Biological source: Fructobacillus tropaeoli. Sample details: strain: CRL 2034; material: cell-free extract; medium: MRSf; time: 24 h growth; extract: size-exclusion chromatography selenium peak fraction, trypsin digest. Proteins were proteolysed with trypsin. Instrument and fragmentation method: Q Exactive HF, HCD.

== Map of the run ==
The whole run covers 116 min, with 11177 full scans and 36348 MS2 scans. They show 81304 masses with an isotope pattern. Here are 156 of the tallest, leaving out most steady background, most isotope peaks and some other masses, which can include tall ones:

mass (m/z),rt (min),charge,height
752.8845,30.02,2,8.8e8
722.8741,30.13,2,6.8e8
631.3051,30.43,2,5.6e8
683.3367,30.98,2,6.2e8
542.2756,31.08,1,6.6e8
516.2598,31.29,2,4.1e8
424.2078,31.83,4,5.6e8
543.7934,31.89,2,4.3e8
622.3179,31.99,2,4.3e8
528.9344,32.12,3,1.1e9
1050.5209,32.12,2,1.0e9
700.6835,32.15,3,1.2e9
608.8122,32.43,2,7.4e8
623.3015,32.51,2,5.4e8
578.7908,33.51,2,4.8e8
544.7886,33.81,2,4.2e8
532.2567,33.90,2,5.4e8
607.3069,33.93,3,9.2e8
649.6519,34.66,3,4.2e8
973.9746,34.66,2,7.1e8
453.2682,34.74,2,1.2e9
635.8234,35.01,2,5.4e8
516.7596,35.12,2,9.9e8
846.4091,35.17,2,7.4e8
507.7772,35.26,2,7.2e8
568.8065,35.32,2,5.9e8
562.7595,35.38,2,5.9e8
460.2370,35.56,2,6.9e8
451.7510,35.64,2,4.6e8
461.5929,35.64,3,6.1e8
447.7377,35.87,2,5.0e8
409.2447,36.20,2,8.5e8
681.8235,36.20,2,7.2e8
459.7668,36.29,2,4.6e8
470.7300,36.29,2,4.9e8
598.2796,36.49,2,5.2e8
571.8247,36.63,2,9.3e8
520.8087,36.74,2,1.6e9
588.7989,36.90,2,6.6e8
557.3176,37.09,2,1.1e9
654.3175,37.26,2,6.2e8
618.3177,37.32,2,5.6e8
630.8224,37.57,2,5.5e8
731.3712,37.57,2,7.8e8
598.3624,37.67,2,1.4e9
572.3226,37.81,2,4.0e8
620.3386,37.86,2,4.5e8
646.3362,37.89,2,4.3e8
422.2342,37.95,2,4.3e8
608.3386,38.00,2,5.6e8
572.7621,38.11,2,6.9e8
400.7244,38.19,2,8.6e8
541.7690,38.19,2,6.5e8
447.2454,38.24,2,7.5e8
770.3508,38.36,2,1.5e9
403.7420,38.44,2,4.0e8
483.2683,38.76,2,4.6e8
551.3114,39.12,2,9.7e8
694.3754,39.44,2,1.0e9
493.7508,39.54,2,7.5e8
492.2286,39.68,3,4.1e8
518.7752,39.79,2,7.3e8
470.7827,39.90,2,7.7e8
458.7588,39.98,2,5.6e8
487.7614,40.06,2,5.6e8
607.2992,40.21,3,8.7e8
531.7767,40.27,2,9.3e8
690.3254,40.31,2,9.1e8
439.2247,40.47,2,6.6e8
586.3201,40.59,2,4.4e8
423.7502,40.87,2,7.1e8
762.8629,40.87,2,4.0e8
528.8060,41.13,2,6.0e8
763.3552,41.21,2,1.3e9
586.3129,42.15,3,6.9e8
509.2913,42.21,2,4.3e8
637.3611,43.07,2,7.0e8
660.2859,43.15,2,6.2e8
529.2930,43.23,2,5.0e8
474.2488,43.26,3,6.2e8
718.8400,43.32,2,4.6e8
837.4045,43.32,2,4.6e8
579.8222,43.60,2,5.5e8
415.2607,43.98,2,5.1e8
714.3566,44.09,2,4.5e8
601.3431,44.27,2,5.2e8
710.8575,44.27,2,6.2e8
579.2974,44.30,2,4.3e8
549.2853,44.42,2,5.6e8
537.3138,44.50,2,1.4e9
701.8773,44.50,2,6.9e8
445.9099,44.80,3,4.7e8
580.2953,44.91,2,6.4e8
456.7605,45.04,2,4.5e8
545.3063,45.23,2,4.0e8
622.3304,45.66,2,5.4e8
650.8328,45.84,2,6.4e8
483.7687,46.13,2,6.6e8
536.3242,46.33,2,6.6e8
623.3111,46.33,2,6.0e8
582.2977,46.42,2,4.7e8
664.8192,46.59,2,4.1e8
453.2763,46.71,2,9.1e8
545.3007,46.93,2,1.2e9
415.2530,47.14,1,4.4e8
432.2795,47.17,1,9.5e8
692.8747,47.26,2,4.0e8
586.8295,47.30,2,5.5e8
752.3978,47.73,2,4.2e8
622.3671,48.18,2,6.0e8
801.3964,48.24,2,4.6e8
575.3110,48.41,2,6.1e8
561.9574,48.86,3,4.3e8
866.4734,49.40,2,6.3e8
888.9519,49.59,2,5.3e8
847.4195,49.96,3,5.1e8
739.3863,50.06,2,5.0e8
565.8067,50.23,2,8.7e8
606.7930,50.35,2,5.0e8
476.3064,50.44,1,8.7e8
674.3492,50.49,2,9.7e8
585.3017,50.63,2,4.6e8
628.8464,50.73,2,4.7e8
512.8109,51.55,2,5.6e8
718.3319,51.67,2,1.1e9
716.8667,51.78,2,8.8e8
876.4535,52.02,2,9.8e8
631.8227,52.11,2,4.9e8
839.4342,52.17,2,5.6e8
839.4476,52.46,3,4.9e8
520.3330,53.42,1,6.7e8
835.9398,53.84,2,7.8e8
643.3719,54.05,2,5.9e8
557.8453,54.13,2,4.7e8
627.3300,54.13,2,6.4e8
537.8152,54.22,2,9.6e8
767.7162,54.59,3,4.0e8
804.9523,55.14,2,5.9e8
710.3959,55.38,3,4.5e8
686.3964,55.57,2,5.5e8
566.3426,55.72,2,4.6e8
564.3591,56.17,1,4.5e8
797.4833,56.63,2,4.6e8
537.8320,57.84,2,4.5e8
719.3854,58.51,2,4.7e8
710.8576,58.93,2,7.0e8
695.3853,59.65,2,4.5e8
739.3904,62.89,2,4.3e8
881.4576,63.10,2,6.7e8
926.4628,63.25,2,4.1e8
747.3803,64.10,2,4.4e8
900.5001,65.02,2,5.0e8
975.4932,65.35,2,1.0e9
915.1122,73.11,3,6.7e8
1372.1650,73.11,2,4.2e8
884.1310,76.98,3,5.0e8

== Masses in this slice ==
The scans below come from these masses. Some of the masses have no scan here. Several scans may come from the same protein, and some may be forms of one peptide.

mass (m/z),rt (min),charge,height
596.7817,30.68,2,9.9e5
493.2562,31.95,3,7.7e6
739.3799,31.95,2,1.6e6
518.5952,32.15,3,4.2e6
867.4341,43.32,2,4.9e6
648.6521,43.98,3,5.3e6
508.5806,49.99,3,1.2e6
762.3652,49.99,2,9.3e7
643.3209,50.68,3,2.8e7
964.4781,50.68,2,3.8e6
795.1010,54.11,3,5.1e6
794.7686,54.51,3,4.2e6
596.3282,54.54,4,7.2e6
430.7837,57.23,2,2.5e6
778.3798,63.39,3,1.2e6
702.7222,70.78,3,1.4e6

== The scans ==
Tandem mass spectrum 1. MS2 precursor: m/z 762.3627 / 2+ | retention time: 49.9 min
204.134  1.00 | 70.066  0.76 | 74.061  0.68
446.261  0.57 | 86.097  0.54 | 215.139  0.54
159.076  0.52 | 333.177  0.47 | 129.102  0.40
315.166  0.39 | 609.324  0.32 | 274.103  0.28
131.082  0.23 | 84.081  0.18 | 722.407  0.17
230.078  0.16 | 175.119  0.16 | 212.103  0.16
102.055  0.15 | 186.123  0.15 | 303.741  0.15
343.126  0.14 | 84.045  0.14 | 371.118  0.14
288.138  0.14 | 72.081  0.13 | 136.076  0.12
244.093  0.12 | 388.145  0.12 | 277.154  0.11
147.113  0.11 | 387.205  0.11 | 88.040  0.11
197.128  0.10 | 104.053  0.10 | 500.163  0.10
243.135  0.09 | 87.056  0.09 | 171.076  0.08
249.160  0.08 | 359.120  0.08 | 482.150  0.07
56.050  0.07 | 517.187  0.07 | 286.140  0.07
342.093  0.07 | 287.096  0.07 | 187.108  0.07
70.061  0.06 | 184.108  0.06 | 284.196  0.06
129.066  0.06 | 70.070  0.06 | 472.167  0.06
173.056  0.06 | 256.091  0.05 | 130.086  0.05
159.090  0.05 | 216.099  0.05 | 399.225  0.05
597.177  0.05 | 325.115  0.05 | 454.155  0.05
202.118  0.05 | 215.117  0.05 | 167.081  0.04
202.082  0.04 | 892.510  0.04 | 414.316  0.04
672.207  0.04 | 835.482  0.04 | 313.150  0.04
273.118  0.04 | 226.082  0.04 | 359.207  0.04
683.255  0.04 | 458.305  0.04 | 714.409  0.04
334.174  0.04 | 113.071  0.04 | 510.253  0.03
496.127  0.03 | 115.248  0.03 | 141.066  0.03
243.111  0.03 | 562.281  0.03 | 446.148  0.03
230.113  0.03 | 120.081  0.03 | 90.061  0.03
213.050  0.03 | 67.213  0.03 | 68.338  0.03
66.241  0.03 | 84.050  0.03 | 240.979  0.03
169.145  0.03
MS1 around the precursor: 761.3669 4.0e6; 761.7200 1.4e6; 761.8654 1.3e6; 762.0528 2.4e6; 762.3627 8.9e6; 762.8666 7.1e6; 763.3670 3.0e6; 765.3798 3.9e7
Sequence: TGDNEDGLLYLEGK
Confidence: 0.99
Source protein: Glucose-6-phosphate isomerase (pgi, A0ABM9N0D9)
Matched peaks:
ion	m/z
y2	204.134
a1	74.061
y4	446.261
imm L/I	86.097
LE-CO internal	215.139
b2	159.076
y3	333.177
y1-H2O	129.102
y3-H2O	315.166
y5	609.324
b3	274.103
a2	131.082
imm K-NH3	84.081
y6	722.407
DN internal	230.078
imm E	102.055
y2-H2O	186.123
imm E-H2O	84.045
b4-NH3	371.118
imm Y	136.076
NE internal	244.093
b4	388.145
LY internal	277.154
y1	147.113
imm D	88.040
b5-NH3	500.163
LE internal	243.135
imm N	87.056
LY-CO internal	249.160
DNE internal	359.120
b5	517.187
DGL internal	286.140
GDN internal	287.096
y2-NH3	187.108
GLL internal	284.196
GD internal	173.056
b3-H2O	256.091
y1-NH3	130.086
NE-CO internal	216.099
DGLL internal	399.225
DN-CO internal	202.082
y8	892.510
b7-NH3	672.207
NE-H2O internal	226.082
b2-H2O	141.066

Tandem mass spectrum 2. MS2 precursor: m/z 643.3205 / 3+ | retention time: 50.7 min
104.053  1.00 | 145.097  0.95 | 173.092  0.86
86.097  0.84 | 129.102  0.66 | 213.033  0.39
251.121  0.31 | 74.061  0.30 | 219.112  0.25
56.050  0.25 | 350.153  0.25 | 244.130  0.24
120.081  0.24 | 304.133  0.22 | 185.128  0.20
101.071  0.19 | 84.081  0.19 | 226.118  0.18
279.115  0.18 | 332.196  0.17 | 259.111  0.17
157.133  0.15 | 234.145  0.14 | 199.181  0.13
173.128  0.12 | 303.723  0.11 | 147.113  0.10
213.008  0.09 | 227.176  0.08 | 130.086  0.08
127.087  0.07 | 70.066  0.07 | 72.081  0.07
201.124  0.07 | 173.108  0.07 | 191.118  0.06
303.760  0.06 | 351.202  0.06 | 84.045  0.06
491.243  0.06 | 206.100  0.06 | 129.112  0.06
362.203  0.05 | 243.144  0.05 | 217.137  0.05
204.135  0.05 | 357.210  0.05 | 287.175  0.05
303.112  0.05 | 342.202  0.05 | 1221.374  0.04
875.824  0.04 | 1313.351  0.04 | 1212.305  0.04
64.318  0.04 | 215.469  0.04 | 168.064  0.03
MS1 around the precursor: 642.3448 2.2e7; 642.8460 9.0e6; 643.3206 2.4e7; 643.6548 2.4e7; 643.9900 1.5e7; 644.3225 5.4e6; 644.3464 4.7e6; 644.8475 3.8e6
Sequence: TAMFALLDKPGYEEQSK
Confidence: 0.90
Source protein: Glucose-6-phosphate isomerase (pgi, A0ABM9N0D9)
Matched peaks:
ion	m/z
imm M	104.053
a2	145.097
b2	173.092
imm L/I	86.097
y1-H2O	129.102
MF-CO internal	251.121
y1^2	74.061
FA internal	219.112
AMF internal	350.153
DK internal	244.130
imm F	120.081
b3	304.133
AL internal	185.128
imm Q	101.071
imm K-NH3	84.081
MF internal	279.115
FAL internal	332.196
AL-CO internal	157.133
y2	234.145
LL-CO internal	199.181
y1	147.113
LL internal	227.176
y1-NH3	130.086
imm P	70.066
FA-CO internal	191.118
imm E-H2O	84.045
y4	491.243
y3	362.203
LLD internal	342.202

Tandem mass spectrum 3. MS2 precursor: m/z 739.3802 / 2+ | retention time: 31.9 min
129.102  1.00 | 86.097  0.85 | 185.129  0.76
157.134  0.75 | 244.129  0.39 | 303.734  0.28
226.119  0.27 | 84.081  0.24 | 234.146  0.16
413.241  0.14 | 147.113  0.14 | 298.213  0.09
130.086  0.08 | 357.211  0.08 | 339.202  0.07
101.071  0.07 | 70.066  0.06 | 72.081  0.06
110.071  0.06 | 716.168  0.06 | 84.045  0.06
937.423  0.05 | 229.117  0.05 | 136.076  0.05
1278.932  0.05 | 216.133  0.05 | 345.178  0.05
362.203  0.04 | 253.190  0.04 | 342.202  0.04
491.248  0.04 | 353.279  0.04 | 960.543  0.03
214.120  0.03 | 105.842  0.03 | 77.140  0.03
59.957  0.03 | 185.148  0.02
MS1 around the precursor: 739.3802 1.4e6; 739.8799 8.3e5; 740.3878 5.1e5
Against scan 2, this peptide measures about 450.19 Da lighter. Shared peaks include that scan's y1, y2, y3 and y4.
Sequence: ALLDKPGYEEQSK
Confidence: 0.99
Source protein: Glucose-6-phosphate isomerase (pgi, A0ABM9N0D9)
Matched peaks:
ion	m/z
y1-H2O	129.102
imm L/I	86.097
b2	185.129
a2	157.134
DK internal	244.129
imm K-NH3	84.081
y2	234.146
b4	413.241
y1	147.113
b3	298.213
y1-NH3	130.086
LDK internal	357.211
b7-H2O^2	339.202
imm Q	101.071
imm P	70.066
imm E-H2O	84.045
y8	937.423
LD internal	229.117
imm Y	136.076
y2-H2O	216.133
y3-NH3	345.178
y3	362.203
LLD internal	342.202
y4	491.248

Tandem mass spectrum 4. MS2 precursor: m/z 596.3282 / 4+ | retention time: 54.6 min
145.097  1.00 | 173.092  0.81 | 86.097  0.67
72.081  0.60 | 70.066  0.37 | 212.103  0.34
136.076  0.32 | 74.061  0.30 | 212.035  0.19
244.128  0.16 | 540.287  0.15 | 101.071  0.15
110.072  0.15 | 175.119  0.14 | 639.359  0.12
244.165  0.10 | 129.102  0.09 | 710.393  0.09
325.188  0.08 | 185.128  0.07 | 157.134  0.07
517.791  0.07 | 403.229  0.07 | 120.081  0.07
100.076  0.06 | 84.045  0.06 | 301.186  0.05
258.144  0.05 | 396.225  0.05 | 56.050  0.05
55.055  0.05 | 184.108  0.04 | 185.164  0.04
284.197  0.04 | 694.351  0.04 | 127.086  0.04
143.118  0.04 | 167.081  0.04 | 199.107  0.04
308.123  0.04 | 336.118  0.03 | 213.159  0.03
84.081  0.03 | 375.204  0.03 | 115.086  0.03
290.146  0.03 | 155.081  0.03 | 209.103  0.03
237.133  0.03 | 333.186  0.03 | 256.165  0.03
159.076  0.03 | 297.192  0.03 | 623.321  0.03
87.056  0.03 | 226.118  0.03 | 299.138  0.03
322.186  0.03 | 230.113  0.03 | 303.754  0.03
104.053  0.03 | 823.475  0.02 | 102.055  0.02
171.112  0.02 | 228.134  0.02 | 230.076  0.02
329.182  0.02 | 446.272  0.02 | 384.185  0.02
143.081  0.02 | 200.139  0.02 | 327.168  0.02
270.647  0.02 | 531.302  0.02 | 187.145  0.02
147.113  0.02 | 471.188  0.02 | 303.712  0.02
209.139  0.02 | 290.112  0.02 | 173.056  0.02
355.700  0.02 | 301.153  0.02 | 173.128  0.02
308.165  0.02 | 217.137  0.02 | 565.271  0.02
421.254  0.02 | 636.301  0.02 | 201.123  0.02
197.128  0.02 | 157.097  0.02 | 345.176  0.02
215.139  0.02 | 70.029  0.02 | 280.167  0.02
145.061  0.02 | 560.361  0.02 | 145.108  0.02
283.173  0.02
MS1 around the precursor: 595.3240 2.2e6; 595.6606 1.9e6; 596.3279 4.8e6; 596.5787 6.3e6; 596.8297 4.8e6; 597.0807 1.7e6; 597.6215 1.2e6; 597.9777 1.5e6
Sequence: TAATGVVLAHVDGGVPNLAVHLDR
Confidence: 0.90
Source protein: Glucose-6-phosphate isomerase (pgi, A0ABM9N0D9)
Matched peaks:
ion	m/z
a2	145.097
b2	173.092
imm L/I	86.097
imm V	72.081
imm P	70.066
PN internal	212.103
a1	74.061
b3	244.128
y4	540.287
imm H	110.072
y1	175.119
y5	639.359
GV-CO internal	129.102
y6	710.393
PNL internal	325.188
LA internal	185.128
LA-CO internal	157.134
y9^2	517.791
y3	403.229
TGV internal	258.144
PNLA internal	396.225
PN-CO internal	184.108
VL-CO internal	185.164
VLA internal	284.197
AV-CO internal	143.118
VL internal	213.159
AA-CO internal	115.086
y2	290.146
b2-H2O	155.081
AH internal	209.103
HV internal	237.133
GVV internal	256.165
TG internal	159.076
imm N	87.056
b3-H2O	226.118
LAH internal	322.186
ATG internal	230.113
y7	823.475
AV internal	171.112
NL internal	228.134
DGG internal	230.076
ATGV internal	329.182
b5-H2O	384.185
AA internal	143.081
NL-CO internal	200.139
b4-H2O	327.168
y4^2	270.647
HV-CO internal	209.139
DG internal	173.056
y6^2	355.700
VLAH internal	421.254
VP internal	197.128
GV internal	157.097
b4	345.176
DG-CO internal	145.061

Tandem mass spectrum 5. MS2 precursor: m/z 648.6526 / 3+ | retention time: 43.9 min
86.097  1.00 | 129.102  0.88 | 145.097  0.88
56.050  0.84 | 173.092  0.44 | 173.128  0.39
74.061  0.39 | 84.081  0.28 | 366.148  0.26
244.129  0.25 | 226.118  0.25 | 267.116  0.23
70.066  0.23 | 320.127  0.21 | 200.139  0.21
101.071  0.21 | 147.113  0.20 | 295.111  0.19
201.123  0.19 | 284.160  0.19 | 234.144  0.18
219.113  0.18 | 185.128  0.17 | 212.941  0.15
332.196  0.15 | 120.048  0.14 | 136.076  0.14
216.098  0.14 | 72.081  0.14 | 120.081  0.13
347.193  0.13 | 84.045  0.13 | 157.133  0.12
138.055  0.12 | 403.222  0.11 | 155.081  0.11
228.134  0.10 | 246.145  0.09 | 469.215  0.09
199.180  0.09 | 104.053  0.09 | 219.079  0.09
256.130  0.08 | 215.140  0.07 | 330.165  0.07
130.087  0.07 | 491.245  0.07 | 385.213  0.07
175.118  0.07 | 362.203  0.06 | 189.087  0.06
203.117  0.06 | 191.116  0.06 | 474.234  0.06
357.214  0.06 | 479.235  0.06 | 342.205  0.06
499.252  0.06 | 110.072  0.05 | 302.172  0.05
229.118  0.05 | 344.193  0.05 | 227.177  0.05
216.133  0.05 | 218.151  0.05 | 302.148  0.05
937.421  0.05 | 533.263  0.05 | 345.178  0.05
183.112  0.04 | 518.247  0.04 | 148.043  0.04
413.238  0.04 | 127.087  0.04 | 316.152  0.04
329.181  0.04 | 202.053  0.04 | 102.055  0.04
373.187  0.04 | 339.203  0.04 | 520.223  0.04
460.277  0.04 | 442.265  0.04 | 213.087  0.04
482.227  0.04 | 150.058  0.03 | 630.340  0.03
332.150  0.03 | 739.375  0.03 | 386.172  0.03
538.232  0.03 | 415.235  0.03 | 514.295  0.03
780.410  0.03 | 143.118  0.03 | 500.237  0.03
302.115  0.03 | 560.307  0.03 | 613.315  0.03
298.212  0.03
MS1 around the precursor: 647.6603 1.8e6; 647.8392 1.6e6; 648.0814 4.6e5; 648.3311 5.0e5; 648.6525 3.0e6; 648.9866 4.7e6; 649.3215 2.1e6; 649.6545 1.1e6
Compared with scan 2, this peptide measures about 16.00 Da heavier. Shared peaks include that scan's b2, y1, y1^2, y2, y3 and y4. Moved by the same mass: that scan's b3 to 320.127.
Sequence: TAM(ox)FALLDKPGYEEQSK
Confidence: 0.99
Source protein: Glucose-6-phosphate isomerase (pgi, A0ABM9N0D9)
Matched peaks:
ion	m/z
imm L/I	86.097
y1-H2O	129.102
a2	145.097
b2	173.092
y1^2	74.061
imm K-NH3	84.081
AM(ox)F internal	366.148
imm P	70.066
b3	320.127
imm Q	101.071
y1	147.113
y2	234.144
FAL internal	332.196
imm Y	136.076
imm F	120.081
imm E-H2O	84.045
b2-H2O	155.081
y8^2	469.215
imm M	104.053
b3-CH4SO	256.130
y1-NH3	130.087
y4	491.245
y3	362.203
b5-CH4SO	474.234
LDK internal	357.214
M(ox)FAL internal	479.235
y3-H2O	344.193
y2-H2O	216.133
y8	937.421
y9^2	533.263
y3-NH3	345.178
ALLD internal	413.238
imm E	102.055
b5-H2O	520.223
y13^2	739.375
b5	538.232
b3-H2O	302.115
ALL internal	298.212

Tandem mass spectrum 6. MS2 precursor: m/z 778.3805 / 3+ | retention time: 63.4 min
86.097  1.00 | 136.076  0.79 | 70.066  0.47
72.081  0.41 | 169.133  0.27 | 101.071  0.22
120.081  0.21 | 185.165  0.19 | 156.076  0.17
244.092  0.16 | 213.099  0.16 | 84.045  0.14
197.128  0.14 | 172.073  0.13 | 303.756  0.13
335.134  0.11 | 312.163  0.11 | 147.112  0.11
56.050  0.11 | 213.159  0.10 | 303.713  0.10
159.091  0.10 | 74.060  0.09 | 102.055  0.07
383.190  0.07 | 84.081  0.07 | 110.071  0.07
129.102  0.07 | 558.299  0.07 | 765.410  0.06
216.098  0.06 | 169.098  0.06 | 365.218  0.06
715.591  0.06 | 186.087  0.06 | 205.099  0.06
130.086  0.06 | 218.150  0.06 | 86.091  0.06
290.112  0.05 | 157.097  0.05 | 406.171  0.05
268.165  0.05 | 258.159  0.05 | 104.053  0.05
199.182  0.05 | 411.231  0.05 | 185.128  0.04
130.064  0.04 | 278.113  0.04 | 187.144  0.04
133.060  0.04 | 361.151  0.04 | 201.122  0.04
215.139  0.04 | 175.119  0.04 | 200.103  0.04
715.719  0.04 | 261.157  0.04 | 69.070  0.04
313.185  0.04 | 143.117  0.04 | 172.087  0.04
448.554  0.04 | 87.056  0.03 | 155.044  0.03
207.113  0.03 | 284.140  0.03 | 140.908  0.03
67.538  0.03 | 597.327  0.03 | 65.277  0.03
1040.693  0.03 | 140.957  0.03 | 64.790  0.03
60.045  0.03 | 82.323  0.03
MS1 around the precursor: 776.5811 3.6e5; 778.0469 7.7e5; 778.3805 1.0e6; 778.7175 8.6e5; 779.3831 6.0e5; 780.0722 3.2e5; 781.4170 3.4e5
Sequence: no reliable match

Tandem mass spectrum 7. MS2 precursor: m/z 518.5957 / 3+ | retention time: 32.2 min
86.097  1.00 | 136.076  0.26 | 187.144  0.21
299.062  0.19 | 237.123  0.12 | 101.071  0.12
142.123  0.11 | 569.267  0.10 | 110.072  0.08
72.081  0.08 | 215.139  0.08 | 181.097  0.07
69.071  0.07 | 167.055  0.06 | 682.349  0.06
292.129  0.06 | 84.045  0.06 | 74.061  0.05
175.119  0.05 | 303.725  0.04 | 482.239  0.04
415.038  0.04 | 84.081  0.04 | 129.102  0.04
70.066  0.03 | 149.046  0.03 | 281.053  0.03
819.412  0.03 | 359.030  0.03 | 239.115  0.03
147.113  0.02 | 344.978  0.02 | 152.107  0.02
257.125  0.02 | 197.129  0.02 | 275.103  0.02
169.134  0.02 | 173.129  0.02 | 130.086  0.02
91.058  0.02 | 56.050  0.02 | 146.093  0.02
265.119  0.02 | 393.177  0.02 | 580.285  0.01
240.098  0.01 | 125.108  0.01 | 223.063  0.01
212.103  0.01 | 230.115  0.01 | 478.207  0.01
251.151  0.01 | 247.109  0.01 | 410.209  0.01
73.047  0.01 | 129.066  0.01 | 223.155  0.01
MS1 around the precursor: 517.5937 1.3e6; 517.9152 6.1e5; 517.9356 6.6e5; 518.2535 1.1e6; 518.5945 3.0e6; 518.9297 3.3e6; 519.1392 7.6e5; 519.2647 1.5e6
Sequence: ITYQQTHLSGSYR
Confidence: 0.99
Source protein: Uncharacterized protein (R53137_KAKDMLNK_00540, A0ABM9MRM8)
Matched peaks:
ion	m/z
imm L/I	86.097
imm Y	136.076
a2	187.144
TY-CO internal	237.123
imm Q	101.071
y5	569.267
imm H	110.072
b2	215.139
y6	682.349
YQ internal	292.129
imm Q-NH3	84.045
imm T	74.061
y1	175.119
y4	482.239
y7	819.412
TH internal	239.115
QQ internal	257.125
b2-H2O	197.129
TY internal	265.119
TYQ internal	393.177
y10-NH3^2	580.285
QT-H2O internal	212.103
QT internal	230.115
HL internal	251.151
TY-H2O internal	247.109
y7^2	410.209
HL-CO internal	223.155

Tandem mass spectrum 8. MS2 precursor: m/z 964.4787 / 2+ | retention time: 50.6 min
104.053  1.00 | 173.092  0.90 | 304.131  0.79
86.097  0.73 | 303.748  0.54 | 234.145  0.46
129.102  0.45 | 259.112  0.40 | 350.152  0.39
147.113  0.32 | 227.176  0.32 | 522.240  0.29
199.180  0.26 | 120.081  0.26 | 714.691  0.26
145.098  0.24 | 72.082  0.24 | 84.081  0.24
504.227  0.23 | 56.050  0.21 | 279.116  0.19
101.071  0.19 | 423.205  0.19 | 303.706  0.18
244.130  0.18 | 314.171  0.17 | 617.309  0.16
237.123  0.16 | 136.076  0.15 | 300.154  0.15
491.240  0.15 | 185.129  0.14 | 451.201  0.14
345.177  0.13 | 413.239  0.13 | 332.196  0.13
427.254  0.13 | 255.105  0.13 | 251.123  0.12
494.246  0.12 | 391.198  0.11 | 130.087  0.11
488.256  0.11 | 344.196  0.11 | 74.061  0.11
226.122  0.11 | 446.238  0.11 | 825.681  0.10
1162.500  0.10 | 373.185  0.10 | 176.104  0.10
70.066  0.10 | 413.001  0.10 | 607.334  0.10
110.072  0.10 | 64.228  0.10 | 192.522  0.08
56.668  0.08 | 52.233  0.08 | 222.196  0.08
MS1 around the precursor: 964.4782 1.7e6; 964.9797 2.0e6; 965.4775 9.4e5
The same neutral mass as scan 2, in a different charge state and at about the same time. The peaks in common include scan 2's b2, b3, y1, y2 and y4.
Sequence: TAMFALLDKPGYEEQSK
Confidence: 0.90
Source protein: Glucose-6-phosphate isomerase (pgi, A0ABM9N0D9)
Matched peaks:
ion	m/z
imm M	104.053
b2	173.092
b3	304.131
imm L/I	86.097
y2	234.145
y1-H2O	129.102
AMF internal	350.152
y1	147.113
LL internal	227.176
b5	522.240
LL-CO internal	199.180
imm F	120.081
a2	145.098
imm K-NH3	84.081
b5-H2O	504.227
MF internal	279.116
imm Q	101.071
a4	423.205
DK internal	244.130
b6-H2O	617.309
imm Y	136.076
y4	491.240
AL internal	185.129
b4	451.201
y3-NH3	345.177
ALLD internal	413.239
FAL internal	332.196
MF-CO internal	251.123
a5	494.246
y1-NH3	130.087
y3-H2O	344.196
a1	74.061
KPGY internal	446.238
imm P	70.066

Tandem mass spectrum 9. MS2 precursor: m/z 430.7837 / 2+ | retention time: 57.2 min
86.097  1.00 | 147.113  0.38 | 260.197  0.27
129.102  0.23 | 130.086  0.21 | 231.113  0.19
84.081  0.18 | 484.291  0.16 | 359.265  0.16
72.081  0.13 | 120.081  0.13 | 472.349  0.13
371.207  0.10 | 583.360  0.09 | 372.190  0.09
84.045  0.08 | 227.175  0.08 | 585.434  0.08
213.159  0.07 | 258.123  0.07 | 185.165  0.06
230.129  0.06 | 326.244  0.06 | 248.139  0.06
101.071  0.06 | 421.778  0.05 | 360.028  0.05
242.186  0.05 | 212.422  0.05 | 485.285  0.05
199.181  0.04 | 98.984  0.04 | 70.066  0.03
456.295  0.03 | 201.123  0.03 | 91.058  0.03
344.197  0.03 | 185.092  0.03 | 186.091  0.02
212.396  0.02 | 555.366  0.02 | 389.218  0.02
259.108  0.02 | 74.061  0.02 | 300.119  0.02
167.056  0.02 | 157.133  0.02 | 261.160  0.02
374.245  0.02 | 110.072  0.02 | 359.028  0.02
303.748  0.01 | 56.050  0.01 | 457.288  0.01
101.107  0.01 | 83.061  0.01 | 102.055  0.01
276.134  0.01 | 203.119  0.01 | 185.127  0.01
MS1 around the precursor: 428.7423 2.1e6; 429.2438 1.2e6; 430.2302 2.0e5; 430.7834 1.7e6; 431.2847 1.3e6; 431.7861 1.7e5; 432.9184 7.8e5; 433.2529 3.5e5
Sequence: QFLLVLK
Confidence: 0.99
Source protein: Uncharacterized protein (R53137_KAKDMLNK_00540, A0ABM9MRM8)
Matched peaks:
ion	m/z
imm L/I	86.097
y1	147.113
y2	260.197
y1-H2O	129.102
y1-NH3	130.086
imm K-NH3	84.081
b4-H2O	484.291
y3	359.265
imm V	72.081
imm F	120.081
y4	472.349
b3-H2O	371.207
b5-H2O	583.360
b3-NH3	372.190
imm Q-NH3	84.045
LL internal	227.175
y5	585.434
LV internal	213.159
b2-H2O	258.123
LV-CO internal	185.165
LLV internal	326.244
a2	248.139
a1	101.071
parent-H2O^2	421.778
y2-H2O	242.186
LL-CO internal	199.181
b3	389.218
b2-NH3	259.108
FL internal	261.160
FLL internal	374.245
imm K	101.107
b2	276.134

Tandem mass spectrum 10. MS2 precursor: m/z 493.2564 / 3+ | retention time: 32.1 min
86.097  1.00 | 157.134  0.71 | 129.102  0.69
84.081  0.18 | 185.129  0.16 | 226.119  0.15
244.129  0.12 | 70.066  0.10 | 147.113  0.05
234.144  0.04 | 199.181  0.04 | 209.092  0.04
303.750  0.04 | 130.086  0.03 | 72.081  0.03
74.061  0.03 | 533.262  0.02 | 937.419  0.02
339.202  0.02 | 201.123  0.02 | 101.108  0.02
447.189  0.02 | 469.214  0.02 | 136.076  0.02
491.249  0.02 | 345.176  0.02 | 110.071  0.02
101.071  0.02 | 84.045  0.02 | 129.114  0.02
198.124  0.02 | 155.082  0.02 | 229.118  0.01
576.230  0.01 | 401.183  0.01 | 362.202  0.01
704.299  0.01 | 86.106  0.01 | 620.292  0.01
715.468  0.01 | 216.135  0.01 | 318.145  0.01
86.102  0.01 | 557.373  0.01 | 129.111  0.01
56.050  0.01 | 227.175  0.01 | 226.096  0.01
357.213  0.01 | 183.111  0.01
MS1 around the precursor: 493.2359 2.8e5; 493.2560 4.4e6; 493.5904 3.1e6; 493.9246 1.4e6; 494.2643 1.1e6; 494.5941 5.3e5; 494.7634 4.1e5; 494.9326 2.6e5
Same neutral mass as scan 3, in a different charge state and at about the same time. The peaks in common include scan 3's b2, y1, y2, y3, y4 and y8.
Sequence: ALLDKPGYEEQSK
Confidence: 0.99
Source protein: Glucose-6-phosphate isomerase (pgi, A0ABM9N0D9)
Matched peaks:
ion	m/z
imm L/I	86.097
a2	157.134
y1-H2O	129.102
imm K-NH3	84.081
b2	185.129
DK internal	244.129
imm P	70.066
y1	147.113
y2	234.144
LL-CO internal	199.181
y1-NH3	130.086
y1^2	74.061
y9^2	533.262
y8	937.419
b7-H2O^2	339.202
LD-CO internal	201.123
imm K	101.108
PGYE internal	447.189
y8^2	469.214
imm Y	136.076
y4	491.249
y3-NH3	345.176
imm Q	101.071
imm E-H2O	84.045
PG internal	155.082
LD internal	229.118
PGYEE internal	576.230
y3	362.202
y5	620.292
y2-H2O	216.135
PGY internal	318.145
LL internal	227.175
LDK internal	357.213

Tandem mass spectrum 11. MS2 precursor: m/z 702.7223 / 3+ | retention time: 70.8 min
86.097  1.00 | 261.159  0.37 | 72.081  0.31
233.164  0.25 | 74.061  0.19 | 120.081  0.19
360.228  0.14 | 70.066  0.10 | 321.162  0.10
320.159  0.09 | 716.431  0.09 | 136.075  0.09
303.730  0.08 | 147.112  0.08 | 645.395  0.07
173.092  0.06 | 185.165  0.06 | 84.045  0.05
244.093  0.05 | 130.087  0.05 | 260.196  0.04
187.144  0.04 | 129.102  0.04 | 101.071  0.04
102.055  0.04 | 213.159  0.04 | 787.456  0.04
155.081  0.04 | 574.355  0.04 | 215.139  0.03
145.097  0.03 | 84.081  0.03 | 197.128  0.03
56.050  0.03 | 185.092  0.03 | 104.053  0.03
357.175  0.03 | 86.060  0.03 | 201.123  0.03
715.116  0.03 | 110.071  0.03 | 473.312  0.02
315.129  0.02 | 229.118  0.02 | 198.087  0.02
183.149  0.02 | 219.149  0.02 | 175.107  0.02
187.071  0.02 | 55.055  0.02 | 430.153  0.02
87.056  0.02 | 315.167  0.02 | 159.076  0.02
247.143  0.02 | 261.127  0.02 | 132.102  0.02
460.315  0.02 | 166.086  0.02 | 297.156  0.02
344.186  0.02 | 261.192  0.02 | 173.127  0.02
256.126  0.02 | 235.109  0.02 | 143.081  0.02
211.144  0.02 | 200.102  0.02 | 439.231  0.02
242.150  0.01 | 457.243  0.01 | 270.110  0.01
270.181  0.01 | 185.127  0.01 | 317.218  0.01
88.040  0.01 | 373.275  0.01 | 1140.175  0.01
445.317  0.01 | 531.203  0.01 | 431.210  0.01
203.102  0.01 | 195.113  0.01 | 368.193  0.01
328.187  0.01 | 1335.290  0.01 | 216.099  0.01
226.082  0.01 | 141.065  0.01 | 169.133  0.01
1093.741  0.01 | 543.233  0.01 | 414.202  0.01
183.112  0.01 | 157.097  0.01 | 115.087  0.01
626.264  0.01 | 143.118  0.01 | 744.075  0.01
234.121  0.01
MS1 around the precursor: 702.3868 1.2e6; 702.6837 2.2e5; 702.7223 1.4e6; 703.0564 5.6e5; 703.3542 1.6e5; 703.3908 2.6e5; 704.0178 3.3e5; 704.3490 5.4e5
Sequence: IFVIDQADTLTTAAANSLLK selected as M+1
Confidence: 0.99
Source protein: DNA polymerase III delta prime subunit (FTRO_0070860, A0A3F3H4U2)
Matched peaks:
ion	m/z
imm L/I	86.097
b2	261.159
imm V	72.081
a2	233.164
y1^2	74.061
imm F	120.081
b3	360.228
y7	716.431
y1	147.112
y6	645.395
TA internal	173.092
VI-CO internal	185.165
imm Q-NH3	84.045
DQ internal	244.093
y1-NH3	130.087
y2	260.196
y3^2	187.144
y1-H2O	129.102
imm Q	101.071
VI internal	213.159
y8	787.456
TA-H2O internal	155.081
y5	574.355
TL internal	215.139
TA-CO internal	145.097
imm K-NH3	84.081
TL-H2O internal	197.128
TT-H2O internal	185.092
IDQ internal	357.175
SL internal	201.123
b4	473.312
DQA internal	315.129
ID internal	229.118
FV-CO internal	219.149
TT-CO internal	175.107
AD internal	187.071
DQAD internal	430.153
imm N	87.056
NSL internal	315.167
AD-CO internal	159.076
FV internal	247.143
y4	460.315
NSL-H2O internal	297.156
SL-CO internal	173.127
AA internal	143.081
QA internal	200.102
imm D	88.040
y3	373.275
a4	445.317
DTLT internal	431.210
TT internal	203.102
VID internal	328.187
DQ-CO internal	216.099
SL-H2O internal	183.112
AA-CO internal	115.087

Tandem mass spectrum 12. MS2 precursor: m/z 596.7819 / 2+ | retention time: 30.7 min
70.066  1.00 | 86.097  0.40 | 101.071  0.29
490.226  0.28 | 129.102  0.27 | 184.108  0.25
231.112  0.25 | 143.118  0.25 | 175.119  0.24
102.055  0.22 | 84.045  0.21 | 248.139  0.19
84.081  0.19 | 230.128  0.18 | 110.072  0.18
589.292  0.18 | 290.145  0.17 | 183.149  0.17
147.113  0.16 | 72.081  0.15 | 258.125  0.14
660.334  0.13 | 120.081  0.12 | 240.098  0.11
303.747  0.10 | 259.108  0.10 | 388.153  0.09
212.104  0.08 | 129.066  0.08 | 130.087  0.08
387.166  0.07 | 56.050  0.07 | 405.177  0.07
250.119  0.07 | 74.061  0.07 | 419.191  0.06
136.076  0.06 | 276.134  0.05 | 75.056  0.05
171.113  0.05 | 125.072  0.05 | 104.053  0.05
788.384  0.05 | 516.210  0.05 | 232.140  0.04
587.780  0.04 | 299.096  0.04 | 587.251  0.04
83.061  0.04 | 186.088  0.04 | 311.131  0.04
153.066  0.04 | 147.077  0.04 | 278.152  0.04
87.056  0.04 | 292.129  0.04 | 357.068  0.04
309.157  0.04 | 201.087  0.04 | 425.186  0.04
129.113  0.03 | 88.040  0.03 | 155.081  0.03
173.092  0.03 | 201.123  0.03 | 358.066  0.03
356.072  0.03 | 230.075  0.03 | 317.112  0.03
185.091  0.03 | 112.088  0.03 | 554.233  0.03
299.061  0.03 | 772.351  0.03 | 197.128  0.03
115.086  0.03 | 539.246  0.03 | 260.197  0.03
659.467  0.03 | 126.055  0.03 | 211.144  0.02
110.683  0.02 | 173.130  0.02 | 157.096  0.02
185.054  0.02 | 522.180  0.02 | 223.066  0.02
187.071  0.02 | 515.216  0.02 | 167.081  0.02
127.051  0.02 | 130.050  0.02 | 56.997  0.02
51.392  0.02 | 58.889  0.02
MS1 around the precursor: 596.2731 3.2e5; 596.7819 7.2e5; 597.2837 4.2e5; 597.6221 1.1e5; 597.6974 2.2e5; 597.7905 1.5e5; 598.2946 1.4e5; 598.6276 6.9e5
Sequence: QFEQAVAEDR
Confidence: 0.99
Source protein: DNA polymerase III delta prime subunit (FTRO_0070860, A0A3F3H4U2)
Matched peaks:
ion	m/z
a1	101.071
y4	490.226
y1	175.119
imm E	102.055
imm E-H2O	84.045
a2	248.139
y5	589.292
y2	290.145
imm V	72.081
b2-H2O	258.125
y6	660.334
imm F	120.081
b2-NH3	259.108
b3-NH3	388.153
b3-H2O	387.166
b3	405.177
y3	419.191
b2	276.134
y7	788.384
b4-NH3	516.210
parent-H2O^2	587.780
b5-NH3	587.251
imm R	129.113
imm D	88.040
imm R-NH3	112.088

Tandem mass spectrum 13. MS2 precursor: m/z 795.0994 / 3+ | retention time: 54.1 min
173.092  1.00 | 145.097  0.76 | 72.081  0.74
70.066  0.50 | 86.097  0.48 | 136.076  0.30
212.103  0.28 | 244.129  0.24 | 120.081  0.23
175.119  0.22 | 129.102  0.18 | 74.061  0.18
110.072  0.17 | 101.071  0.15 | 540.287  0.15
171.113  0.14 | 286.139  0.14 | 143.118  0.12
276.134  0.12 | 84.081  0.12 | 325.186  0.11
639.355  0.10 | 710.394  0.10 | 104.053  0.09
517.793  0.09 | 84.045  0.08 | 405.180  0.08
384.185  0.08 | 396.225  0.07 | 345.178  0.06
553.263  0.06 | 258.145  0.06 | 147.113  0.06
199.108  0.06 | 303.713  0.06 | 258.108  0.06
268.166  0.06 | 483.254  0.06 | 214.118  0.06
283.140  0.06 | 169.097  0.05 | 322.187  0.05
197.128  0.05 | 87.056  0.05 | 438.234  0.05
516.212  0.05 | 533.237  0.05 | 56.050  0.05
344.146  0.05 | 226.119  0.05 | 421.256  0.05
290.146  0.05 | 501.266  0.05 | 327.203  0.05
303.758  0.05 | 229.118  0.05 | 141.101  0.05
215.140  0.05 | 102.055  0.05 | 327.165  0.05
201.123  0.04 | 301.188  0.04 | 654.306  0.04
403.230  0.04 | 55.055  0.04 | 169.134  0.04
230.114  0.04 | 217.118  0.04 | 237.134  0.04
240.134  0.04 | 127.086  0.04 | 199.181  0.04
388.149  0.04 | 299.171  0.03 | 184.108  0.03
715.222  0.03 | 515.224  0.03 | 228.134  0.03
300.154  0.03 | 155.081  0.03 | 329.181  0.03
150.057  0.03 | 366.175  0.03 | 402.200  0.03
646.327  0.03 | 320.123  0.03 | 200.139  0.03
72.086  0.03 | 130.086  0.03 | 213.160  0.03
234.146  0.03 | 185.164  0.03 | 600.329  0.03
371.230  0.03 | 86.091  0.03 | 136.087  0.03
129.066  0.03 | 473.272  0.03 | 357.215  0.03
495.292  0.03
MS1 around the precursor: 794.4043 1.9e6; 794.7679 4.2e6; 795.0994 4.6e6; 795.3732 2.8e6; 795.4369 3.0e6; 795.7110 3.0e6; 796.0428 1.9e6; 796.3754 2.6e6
Sequence: TAATGVVLAHVDGGVPNLAVHLDR selected as M+1
Confidence: 0.95
Source protein: Glucose-6-phosphate isomerase (pgi, A0ABM9N0D9)
Matched peaks:
ion	m/z
b2	173.092
a2	145.097
imm V	72.081
imm P	70.066
imm L/I	86.097
PN internal	212.103
b3	244.129
y1	175.119
a1	74.061
imm H	110.072
y4	540.287
AV internal	171.113
AV-CO internal	143.118
PNL internal	325.186
y5	639.355
y6	710.394
y9^2	517.793
b5-H2O	384.185
PNLA internal	396.225
b4	345.178
TGV internal	258.145
b6-H2O	483.254
GGV internal	214.118
LAH internal	322.187
VP internal	197.128
imm N	87.056
b3-H2O	226.119
VLAH internal	421.256
y2	290.146
b6	501.266
LD internal	229.118
b4-H2O	327.165
LD-CO internal	201.123
y3	403.230
VP-CO internal	169.134
ATG internal	230.114
HV internal	237.134
TGV-H2O internal	240.134
NLA internal	299.171
PN-CO internal	184.108
NL internal	228.134
b2-H2O	155.081
ATGV internal	329.181
HLD internal	366.175
b5	402.200
NL-CO internal	200.139
VL internal	213.160
VL-CO internal	185.164
b7	600.329
a6	473.272
TGVV internal	357.215
PNLAV internal	495.292

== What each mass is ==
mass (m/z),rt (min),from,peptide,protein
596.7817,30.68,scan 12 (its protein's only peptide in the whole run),QFEQAVAEDR,DNA polymerase III delta prime subunit (A0A3F3H4U2) (rests on one peptide)
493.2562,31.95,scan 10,ALLDKPGYEEQSK,pgi
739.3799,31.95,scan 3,ALLDKPGYEEQSK,pgi
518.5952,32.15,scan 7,ITYQQTHLSGSYR,Uncharacterized protein (A0ABM9MRM8)
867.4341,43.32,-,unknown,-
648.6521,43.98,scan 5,TAM(ox)FALLDKPGYEEQSK,pgi
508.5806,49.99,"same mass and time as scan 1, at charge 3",TGDNEDGLLYLEGK,pgi
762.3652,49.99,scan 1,TGDNEDGLLYLEGK,pgi
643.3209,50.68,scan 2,TAMFALLDKPGYEEQSK,pgi
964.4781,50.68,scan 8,TAMFALLDKPGYEEQSK,pgi
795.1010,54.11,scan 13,TAATGVVLAHVDGGVPNLAVHLDR selected as M+1,pgi
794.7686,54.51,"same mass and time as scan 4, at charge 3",TAATGVVLAHVDGGVPNLAVHLDR,pgi
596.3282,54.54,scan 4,TAATGVVLAHVDGGVPNLAVHLDR,pgi
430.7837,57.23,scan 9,QFLLVLK,Uncharacterized protein (A0ABM9MRM8)
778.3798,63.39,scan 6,unknown,-
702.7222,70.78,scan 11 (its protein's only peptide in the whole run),IFVIDQADTLTTAAANSLLK selected as M+1,DNA polymerase III delta prime subunit (A0A3F3H4U2) (rests on one peptide)

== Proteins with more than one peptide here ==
- Scans 1, 2, 3, 4, 5, 8, 10 and 13: 4 peptides of Glucose-6-phosphate isomerase (pgi, A0ABM9N0D9). These scans cover residues 341-354, 362-385 and 424-440 of its 447 residues.
- Scans 7 and 9: 2 peptides of Uncharacterized protein (R53137_KAKDMLNK_00540, A0ABM9MRM8). These scans cover residues 3-9 and 34-46 of its 116 residues.
- Scans 11 and 12: 2 peptides of DNA polymerase III delta prime subunit (FTRO_0070860, A0A3F3H4U2). These scans cover residues 39-48 and 128-147 of its 320 residues.